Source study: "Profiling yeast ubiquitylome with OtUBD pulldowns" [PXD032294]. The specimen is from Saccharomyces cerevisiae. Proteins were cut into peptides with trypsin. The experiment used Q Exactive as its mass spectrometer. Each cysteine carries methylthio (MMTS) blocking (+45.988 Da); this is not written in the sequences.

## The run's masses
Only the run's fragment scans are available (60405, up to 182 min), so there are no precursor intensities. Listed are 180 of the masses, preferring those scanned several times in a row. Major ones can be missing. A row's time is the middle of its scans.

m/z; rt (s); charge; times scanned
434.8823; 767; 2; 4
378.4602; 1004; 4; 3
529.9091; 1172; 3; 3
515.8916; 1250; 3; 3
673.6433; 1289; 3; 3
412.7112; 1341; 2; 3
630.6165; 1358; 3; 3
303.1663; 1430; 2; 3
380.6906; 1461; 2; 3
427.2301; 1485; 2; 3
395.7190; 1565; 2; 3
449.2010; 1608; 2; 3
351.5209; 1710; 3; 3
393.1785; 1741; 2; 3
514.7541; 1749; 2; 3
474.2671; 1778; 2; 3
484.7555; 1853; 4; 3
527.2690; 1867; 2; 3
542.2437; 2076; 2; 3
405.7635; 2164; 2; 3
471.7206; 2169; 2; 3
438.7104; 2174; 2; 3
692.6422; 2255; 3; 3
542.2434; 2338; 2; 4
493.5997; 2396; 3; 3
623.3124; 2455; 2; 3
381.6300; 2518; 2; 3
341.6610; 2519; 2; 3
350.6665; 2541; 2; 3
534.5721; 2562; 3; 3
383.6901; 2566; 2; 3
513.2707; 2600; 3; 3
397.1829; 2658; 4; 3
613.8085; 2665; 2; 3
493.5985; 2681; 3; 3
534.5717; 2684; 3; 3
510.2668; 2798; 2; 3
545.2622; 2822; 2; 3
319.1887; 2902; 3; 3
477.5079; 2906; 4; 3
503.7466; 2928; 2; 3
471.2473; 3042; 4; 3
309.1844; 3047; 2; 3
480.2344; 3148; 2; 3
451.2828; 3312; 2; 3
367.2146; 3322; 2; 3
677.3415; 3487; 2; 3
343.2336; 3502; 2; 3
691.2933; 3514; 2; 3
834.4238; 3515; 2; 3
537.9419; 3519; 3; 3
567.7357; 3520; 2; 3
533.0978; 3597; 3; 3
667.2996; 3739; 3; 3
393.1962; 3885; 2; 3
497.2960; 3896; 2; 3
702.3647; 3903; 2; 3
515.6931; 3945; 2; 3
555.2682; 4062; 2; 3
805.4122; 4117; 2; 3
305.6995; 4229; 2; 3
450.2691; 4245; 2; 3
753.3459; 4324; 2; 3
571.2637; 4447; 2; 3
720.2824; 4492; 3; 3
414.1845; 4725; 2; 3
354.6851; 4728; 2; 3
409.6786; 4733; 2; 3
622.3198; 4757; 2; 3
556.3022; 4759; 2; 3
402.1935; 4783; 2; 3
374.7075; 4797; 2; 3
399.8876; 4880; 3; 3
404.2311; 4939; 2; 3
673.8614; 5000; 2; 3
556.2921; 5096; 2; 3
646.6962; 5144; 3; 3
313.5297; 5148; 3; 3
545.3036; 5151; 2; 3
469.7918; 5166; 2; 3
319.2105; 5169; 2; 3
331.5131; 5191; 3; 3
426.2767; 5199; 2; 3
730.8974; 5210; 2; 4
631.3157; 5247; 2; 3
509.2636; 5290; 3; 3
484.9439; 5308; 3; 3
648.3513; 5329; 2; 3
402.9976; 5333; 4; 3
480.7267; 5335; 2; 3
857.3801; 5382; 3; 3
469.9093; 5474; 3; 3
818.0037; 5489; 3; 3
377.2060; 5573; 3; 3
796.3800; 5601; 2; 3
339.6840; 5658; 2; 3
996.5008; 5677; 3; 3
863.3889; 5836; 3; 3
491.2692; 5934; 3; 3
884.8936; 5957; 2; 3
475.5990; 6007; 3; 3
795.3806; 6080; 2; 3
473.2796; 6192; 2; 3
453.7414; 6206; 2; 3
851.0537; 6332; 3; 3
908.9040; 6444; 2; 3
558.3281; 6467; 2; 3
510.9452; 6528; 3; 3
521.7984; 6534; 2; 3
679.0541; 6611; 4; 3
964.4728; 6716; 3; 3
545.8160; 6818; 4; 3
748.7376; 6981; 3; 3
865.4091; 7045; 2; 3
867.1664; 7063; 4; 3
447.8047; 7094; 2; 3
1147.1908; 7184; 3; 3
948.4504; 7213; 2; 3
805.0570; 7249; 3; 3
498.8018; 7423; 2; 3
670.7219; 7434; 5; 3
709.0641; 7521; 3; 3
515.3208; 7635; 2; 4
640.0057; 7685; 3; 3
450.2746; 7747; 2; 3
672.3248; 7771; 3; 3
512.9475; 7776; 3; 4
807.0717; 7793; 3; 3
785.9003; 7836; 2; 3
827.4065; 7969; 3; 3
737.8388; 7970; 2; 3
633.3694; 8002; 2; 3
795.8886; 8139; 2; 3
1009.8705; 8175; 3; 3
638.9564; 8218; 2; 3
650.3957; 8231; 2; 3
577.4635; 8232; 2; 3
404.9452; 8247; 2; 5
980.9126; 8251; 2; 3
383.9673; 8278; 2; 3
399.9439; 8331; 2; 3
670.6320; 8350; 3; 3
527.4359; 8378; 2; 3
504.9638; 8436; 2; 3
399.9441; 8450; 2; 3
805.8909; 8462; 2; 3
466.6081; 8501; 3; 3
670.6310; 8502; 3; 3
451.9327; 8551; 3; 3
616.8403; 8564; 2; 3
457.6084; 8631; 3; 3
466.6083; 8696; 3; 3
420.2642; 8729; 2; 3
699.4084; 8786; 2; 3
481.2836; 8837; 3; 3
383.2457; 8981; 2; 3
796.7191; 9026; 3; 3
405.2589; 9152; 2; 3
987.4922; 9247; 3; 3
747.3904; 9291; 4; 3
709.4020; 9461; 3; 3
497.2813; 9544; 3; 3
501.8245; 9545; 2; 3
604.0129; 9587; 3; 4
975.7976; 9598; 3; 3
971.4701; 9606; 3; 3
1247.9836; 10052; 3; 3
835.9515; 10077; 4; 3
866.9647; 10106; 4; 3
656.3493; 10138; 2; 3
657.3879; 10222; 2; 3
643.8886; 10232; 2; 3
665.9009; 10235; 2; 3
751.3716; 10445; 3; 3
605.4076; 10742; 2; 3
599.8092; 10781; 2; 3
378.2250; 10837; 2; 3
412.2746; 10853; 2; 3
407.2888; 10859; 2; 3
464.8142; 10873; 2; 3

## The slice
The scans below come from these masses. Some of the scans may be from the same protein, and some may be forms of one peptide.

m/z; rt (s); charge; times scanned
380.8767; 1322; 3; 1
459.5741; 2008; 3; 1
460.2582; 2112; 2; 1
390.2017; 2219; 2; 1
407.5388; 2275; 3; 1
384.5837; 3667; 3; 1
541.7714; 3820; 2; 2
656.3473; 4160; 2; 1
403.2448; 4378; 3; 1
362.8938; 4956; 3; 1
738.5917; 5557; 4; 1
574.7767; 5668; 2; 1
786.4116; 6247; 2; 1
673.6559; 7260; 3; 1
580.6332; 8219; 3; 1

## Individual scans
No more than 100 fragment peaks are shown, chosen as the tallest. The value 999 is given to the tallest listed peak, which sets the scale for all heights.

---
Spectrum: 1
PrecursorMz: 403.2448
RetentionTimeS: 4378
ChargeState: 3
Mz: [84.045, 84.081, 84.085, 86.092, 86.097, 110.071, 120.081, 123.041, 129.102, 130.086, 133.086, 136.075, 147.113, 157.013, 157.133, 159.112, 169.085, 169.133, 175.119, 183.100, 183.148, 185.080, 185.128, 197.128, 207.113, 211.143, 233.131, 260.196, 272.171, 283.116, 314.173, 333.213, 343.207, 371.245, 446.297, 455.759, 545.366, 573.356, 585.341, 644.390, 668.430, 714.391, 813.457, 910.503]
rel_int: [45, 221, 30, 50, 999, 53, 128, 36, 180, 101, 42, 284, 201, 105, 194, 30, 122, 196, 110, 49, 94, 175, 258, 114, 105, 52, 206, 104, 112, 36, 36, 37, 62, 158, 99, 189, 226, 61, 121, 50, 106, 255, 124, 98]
Peptide candidates: no confident match

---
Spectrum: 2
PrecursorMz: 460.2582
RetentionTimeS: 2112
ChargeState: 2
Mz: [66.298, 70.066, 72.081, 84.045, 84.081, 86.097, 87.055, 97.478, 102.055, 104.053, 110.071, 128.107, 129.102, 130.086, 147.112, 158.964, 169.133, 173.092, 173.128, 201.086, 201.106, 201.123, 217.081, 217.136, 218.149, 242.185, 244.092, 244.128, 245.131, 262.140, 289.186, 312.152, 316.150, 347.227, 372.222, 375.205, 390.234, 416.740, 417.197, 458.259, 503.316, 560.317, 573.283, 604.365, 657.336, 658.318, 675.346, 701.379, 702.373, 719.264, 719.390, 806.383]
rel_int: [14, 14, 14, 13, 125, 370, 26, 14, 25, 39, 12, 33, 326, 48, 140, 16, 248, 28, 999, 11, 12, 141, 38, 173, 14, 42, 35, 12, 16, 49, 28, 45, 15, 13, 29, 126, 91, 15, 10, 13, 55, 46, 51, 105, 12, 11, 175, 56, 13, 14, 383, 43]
Peptide candidates:
#1 SIDTLKDK - very strong
What each peak is:
- 173.128: a2
- 719.390: y6
- 86.097: L/I immonium
- 129.102: y1-H2O
- 201.123: b2
- 147.112: y1
- 84.081: K-NH3 immonium
- 604.365: y5
- 390.234: y3
- 701.379: y6-H2O
- 503.316: y4
- 262.140: y2
- 130.086: y1-NH3
- 242.185: int. LK
- 217.081: int. DT
- 372.222: y3-H2O
- 316.150: b3
- 416.740: y7^2+
- 458.259: int. DTLK
- 244.128: y2-H2O
- 417.197: b4

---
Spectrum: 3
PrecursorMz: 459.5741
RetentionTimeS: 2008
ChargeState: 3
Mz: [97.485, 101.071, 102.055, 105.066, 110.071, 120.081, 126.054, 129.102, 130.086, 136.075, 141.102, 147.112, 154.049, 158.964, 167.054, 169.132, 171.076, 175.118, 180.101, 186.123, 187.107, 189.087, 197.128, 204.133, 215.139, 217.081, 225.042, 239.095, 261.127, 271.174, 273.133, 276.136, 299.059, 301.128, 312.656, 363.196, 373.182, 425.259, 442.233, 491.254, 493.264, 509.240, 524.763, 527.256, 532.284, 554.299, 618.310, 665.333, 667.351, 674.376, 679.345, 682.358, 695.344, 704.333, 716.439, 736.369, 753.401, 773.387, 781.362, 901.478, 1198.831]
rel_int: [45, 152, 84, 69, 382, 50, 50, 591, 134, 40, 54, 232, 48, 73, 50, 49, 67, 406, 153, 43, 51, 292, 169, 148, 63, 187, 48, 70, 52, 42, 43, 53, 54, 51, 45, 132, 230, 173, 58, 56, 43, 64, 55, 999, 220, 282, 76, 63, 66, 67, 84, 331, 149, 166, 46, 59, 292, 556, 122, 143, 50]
Peptide candidates:
#1 RSEPGPAQEHIR - very strong
What each peak is:
- 527.256: b5
- 175.118: y1
- 110.071: H immonium
- 682.358: y5
- 753.401: y6
- 189.087: int. SE-CO
- 554.299: y4
- 373.182: b3
- 217.081: int. SE
- 425.259: y3
- 101.071: Q immonium
- 695.344: b7
- 102.055: E immonium
- 667.351: a7
- 509.240: b5-H2O
- 665.333: y5-NH3
- 736.369: y6-NH3
- 312.656: b6^2+
- 271.174: y2-NH3

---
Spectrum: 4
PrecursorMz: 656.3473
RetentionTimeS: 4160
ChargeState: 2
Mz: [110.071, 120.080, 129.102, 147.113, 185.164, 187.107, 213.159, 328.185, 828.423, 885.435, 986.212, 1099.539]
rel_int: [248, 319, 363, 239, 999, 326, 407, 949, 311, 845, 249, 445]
Peptide candidates:
#1 LVDVGPDNNQLK - strong
What each peak is:
- 185.164: a2
- 328.185: b3
- 885.435: y8
- 1099.539: y10
- 213.159: b2
- 129.102: y1-H2O
- 828.423: y7
- 147.113: y1

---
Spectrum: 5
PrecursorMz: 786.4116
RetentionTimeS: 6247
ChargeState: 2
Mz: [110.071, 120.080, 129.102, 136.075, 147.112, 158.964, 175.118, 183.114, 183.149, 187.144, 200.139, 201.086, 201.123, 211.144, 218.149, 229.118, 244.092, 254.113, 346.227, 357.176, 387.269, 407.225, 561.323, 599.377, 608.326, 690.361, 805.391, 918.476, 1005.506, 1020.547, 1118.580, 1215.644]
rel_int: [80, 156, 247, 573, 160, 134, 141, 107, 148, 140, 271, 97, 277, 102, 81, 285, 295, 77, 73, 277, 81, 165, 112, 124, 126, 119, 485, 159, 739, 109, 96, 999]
Peptide candidates:
#1 IDQPISIDETELAK - very strong
What each peak is:
- 1215.644: y11
- 1005.506: y9
- 805.391: y7
- 244.092: int. DQ
- 229.118: b2
- 357.176: b3
- 201.123: a2
- 200.139: y2-H2O
- 129.102: y1-H2O
- 147.112: y1
- 918.476: y8
- 183.149: int. PI-CO
- 608.326: y11^2+
- 690.361: y6
- 561.323: y5
- 211.144: int. PI
- 1118.580: y10
- 218.149: y2

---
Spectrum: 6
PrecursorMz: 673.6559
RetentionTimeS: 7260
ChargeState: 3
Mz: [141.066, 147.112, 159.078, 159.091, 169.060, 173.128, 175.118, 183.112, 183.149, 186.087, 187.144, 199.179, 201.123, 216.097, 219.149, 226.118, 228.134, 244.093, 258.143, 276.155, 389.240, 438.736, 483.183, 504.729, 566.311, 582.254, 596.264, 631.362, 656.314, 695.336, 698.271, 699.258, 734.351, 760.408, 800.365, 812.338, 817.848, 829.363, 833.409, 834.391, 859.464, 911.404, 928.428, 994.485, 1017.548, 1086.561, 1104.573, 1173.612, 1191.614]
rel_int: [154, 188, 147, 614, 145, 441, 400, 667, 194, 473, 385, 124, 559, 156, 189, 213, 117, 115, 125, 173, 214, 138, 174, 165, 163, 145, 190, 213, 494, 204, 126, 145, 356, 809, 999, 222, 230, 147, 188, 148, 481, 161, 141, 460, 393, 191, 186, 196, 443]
Peptide candidates:
#1 IPCHVVLADPQGSGFYNR - strong
What each peak is:
- 800.365: y7
- 656.314: y5
- 994.485: b9
- 175.118: y1
- 695.336: b6
- 183.149: a2
- 596.264: b5
- 483.183: int. PCHV
- 504.729: y9-NH3^2+
- 911.404: y8-NH3
- 582.254: int. PCHVV
- 928.428: y8

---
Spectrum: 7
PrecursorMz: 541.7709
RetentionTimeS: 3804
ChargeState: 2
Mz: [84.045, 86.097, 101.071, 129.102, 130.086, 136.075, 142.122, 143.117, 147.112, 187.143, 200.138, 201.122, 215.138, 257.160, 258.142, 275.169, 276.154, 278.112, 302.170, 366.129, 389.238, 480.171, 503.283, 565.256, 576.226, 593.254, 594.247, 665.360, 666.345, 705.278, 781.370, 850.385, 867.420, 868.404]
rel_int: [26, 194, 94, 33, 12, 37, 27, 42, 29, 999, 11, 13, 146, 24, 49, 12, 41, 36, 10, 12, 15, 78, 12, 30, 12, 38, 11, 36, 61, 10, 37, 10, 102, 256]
Peptide candidates:
#1 TIRSMESMK - weak
#2 TISRMESMK - very weak
Two adjacent residues could be the other way round.
What each peak is under the best match:
- 187.143: a2
- 868.404: y7
- 86.097: L/I immonium
- 215.138: b2
- 129.102: y1-H2O
- 147.112: y1
- 84.045: E-H2O immonium
- 130.086: y1-NH3
- 850.385: y7-H2O

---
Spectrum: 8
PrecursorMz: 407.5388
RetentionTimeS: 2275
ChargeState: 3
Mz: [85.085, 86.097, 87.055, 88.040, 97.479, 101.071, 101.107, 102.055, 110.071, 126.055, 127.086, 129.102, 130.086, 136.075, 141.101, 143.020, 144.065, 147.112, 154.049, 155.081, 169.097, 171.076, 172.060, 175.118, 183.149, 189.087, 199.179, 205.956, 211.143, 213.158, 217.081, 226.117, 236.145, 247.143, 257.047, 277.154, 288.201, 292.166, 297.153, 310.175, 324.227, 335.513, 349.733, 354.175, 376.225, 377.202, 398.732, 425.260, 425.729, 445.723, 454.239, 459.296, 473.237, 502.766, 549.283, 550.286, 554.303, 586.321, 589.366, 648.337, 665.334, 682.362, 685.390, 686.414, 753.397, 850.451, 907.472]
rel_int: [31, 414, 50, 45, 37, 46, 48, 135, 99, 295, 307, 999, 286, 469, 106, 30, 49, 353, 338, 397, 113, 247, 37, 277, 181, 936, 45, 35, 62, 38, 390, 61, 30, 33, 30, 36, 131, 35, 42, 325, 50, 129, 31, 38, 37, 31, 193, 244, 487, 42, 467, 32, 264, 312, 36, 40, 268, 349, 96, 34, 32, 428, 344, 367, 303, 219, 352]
Relative to scan 3, this peptide measures about 156.11 Da lighter. Recurring here: scan 3's y1, y3, y4, y5 and y6. Shifted by that mass: that scan's b3 to 217.081 (b2 here).
Peptide candidates:
#1 SEPGPAQEHIR - very strong
What each peak is:
- 189.087: a2
- 425.729: y7^2+
- 454.239: y8^2+
- 682.362: y5
- 86.097: L/I immonium
- 155.081: int. PG
- 217.081: b2
- 907.472: y8
- 502.766: y9^2+
- 127.086: int. PG-CO
- 753.397: y6
- 175.118: y1
- 554.303: y4
- 425.260: y3
- 850.451: y7
- 102.055: E immonium
- 288.201: y2
- 335.513: y9^3+
- 169.097: int. PA
- 141.101: int. PA-CO
- 110.071: H immonium
- 226.117: int. GPA
- 101.071: Q immonium
- 297.153: int. PAQ
- 445.723: y8-NH3^2+
- 354.175: int. GPAQ
- 665.334: y5-NH3
- 377.202: y6^2+

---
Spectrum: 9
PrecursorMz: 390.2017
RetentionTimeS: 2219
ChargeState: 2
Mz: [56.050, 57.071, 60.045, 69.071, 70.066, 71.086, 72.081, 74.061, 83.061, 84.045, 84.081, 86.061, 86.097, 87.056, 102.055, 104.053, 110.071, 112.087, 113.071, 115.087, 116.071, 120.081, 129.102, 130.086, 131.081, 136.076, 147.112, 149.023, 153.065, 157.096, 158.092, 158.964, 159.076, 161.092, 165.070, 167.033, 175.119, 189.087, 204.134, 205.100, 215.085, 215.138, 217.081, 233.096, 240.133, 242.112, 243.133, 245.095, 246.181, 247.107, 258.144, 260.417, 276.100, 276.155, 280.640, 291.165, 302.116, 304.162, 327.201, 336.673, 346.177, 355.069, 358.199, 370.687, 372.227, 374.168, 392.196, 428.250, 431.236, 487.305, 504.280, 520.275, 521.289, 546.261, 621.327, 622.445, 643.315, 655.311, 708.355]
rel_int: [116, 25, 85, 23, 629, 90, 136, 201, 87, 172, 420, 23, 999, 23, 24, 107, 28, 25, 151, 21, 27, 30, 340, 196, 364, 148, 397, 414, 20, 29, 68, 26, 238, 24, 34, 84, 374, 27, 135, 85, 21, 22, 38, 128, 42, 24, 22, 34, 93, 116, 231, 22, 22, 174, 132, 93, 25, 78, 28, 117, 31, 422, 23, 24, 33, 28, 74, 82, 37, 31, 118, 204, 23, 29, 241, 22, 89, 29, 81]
Peptide candidates:
#1 ASTMLEK - strong
What each peak is:
- 86.097: L/I immonium
- 84.081: K-NH3 immonium
- 147.112: y1
- 131.081: a2
- 129.102: y1-H2O
- 621.327: y5
- 159.076: b2
- 258.144: y2-H2O
- 520.275: y4
- 74.061: T immonium
- 130.086: y1-NH3
- 276.155: y2
- 84.045: E-H2O immonium
- 104.053: M immonium
- 60.045: S immonium
- 708.355: y6
- 346.177: int. TML
- 242.112: b3-H2O
- 102.055: E immonium

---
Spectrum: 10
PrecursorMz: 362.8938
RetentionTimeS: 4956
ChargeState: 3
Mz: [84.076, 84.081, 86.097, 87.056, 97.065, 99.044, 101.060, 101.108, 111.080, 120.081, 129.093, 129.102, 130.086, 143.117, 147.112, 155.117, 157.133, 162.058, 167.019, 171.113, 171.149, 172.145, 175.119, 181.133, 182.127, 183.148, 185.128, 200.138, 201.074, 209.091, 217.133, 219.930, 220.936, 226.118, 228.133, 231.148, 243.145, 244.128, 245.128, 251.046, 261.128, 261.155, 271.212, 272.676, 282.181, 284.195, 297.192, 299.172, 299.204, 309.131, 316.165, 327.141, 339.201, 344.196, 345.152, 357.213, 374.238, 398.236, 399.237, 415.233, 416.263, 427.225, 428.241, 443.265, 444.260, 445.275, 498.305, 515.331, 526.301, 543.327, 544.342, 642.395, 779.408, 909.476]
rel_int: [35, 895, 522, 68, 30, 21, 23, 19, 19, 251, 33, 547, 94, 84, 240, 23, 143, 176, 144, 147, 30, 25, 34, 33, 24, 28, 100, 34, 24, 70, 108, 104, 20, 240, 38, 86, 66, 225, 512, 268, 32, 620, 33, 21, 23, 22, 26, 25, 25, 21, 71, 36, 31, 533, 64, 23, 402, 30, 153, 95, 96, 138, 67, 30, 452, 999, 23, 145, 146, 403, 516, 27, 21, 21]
Peptide candidates:
#1 KAPFVVALNK - very strong
What each peak is:
- 445.275: y4
- 84.081: K-NH3 immonium
- 261.155: y2
- 129.102: y1-H2O
- 344.196: int. PFV
- 86.097: L/I immonium
- 544.342: y5
- 245.128: int. PF
- 444.260: b4
- 543.327: b5
- 374.238: y3
- 120.081: F immonium
- 147.112: y1
- 244.128: y2-NH3
- 171.113: int. VA
- 526.301: b5-NH3
- 515.331: a5
- 157.133: int. AL-CO
- 217.133: int. PF-CO
- 185.128: int. AL
- 416.263: a4
- 415.233: int. APFV
- 130.086: y1-NH3
- 143.117: int. VA-CO
- 316.165: int. APF
- 87.056: N immonium
- 243.145: y2-H2O
- 228.133: int. LN
- 200.138: b2
- 398.236: int. VALN
- 443.265: int. PFVV
- 642.395: b6
- 297.192: b3
- 172.145: a2
- 299.172: int. ALN
- 182.127: b2-H2O
- 357.213: p-NH3^3+
- 284.195: int. VAL
- 272.676: y5^2+
- 101.108: a1

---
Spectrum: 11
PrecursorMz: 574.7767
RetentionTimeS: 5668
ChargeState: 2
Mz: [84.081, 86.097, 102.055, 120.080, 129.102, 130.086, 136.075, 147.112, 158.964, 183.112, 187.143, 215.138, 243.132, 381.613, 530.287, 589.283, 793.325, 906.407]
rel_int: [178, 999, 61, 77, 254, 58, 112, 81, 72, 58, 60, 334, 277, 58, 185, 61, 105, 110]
Peptide candidates:
#1 LELCNPAGSAK - strong
What each peak is:
- 86.097: L/I immonium
- 215.138: a2
- 243.132: b2
- 129.102: y1-H2O
- 530.287: y6
- 84.081: K-NH3 immonium
- 906.407: y9
- 793.325: y8
- 147.112: y1
- 102.055: E immonium
- 130.086: y1-NH3

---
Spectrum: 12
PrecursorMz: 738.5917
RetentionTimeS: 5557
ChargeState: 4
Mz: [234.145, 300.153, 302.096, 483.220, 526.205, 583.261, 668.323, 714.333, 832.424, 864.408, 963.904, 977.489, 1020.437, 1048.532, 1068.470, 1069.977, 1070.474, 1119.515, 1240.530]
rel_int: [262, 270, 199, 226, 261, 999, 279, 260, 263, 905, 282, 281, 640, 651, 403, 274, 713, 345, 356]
Peptide candidates:
#1 VAEDGELVVLAEEDNKSSEDKDTDESK - strong
What each peak is:
- 1020.437: y18^2+
- 1240.530: y11
- 1119.515: y20^2+
- 963.904: y17^2+
- 1069.977: y19^2+
- 300.153: b3
- 234.145: y2
- 714.333: b7
- 302.096: int. EDG

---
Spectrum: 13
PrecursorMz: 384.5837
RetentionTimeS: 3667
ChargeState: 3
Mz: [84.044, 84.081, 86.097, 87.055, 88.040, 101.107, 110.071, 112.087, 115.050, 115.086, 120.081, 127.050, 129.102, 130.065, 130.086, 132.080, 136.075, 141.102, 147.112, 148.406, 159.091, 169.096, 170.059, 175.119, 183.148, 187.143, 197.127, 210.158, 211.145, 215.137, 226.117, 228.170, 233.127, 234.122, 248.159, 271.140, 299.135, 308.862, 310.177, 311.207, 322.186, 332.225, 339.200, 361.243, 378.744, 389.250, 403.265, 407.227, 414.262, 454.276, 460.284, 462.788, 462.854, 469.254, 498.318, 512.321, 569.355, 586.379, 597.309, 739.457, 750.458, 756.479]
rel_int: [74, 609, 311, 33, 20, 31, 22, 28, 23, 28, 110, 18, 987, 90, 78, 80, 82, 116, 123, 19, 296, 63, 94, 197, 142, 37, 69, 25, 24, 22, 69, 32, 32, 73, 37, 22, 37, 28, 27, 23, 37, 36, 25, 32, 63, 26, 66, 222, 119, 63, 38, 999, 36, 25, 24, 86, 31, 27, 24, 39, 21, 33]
Peptide candidates:
#1 KVPAGLAALRR - very strong
What each peak is:
- 462.788: y9^2+
- 84.081: K-NH3 immonium
- 86.097: L/I immonium
- 175.119: y1
- 414.262: y8^2+
- 512.321: y10^2+
- 226.117: int. PAG
- 378.744: y7^2+
- 454.276: y9-NH3^2+
- 739.457: y7-NH3
- 756.479: y7
- 228.170: b2
- 101.107: a1
- 112.087: R-NH3 immonium
- 308.862: y9^3+
- 586.379: y5
- 210.158: b2-H2O
- 339.200: int. PAGL
- 211.145: b2-NH3

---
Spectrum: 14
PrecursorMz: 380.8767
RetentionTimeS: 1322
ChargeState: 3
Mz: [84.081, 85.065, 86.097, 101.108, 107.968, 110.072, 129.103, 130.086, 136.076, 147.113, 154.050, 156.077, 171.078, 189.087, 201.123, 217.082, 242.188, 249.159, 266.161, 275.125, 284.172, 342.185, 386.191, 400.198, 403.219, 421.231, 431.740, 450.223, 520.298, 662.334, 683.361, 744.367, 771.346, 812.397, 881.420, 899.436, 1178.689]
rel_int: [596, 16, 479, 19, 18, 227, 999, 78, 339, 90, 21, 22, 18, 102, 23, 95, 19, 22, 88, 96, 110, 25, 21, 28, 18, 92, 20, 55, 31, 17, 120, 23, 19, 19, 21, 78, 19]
Peptide candidates:
#1 LKSEYVHHK - very strong
What each peak is:
- 129.103: y1-H2O
- 84.081: K-NH3 immonium
- 86.097: L/I immonium
- 136.076: Y immonium
- 110.072: H immonium
- 683.361: y5
- 284.172: y2
- 189.087: int. SE-CO
- 275.125: int. HH
- 217.082: int. SE
- 421.231: y3
- 147.113: y1
- 266.161: y2-H2O
- 130.086: y1-NH3
- 899.436: y7
- 450.223: y7^2+
- 520.298: y4
- 400.198: int. YVH
- 342.185: y5^2+
- 881.420: y7-H2O
- 101.108: K immonium
- 242.188: b2
- 403.219: y3-H2O

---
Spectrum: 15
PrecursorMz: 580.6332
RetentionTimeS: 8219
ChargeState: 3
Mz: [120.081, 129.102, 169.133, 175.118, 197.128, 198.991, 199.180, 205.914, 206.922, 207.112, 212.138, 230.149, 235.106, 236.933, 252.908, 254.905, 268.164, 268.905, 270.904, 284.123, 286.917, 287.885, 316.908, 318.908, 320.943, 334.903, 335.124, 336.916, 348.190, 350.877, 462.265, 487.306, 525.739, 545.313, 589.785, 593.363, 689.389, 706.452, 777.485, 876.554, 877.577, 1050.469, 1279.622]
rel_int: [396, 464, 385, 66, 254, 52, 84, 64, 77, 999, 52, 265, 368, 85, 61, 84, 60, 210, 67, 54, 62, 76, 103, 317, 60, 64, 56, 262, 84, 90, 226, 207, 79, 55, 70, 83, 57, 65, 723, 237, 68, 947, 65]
Peptide candidates:
#1 SFLITKPCDNLSSLR - very strong
What each peak is:
- 207.112: a2
- 1050.469: y9
- 120.081: F immonium
- 235.106: b2
- 230.149: int. TK
- 462.265: y4
- 348.190: b3
- 525.739: y9^2+
- 589.785: y10^2+
- 175.118: y1
- 1279.622: y11
- 689.389: y6
- 212.138: int. TK-H2O

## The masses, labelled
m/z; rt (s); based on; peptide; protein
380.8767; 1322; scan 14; LKSEYVHHK; FUN12
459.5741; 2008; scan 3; RSEPGPAQEHIR; PMT5
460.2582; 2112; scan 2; SIDTLKDK; FUN12
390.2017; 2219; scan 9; ASTMLEK; FUN12
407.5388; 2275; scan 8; SEPGPAQEHIR; PMT5
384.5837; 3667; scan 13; KVPAGLAALRR; FUN12
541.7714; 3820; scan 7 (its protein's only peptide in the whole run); TIRSMESMK (uncertain); CTF13, if the peptide is right (rests on one peptide)
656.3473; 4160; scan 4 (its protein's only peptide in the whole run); LVDVGPDNNQLK; REV1 (rests on one peptide)
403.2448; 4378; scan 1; not assigned; -
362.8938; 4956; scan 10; KAPFVVALNK; FUN12
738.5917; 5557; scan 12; VAEDGELVVLAEEDNKSSEDKDTDESK; MIA40
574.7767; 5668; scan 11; LELCNPAGSAK; MCY1
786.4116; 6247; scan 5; IDQPISIDETELAK; PEP3
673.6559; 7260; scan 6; IPCHVVLADPQGSGFYNR; MCY1
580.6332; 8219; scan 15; SFLITKPCDNLSSLR; PMT5

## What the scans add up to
- Scans 2, 9, 10, 13 and 14: 5 peptides of Eukaryotic translation initiation factor 5B (FUN12, P39730). These scans cover residues 165-175, 522-531, 689-697, 795-801 and 971-978 of its 1002 residues.
- Scans 3, 8 and 15: 3 peptides of Dolichyl-phosphate-mannose--protein mannosyltransferase 5 (PMT5, P52867). These scans cover residues 24-38 and 447-458 of its 743 residues.
- Scans 6 and 11: 2 peptides of Putative mitochondrial cysteine synthase (MCY1, P53206). These scans cover residues 76-86 and 248-265 of its 393 residues.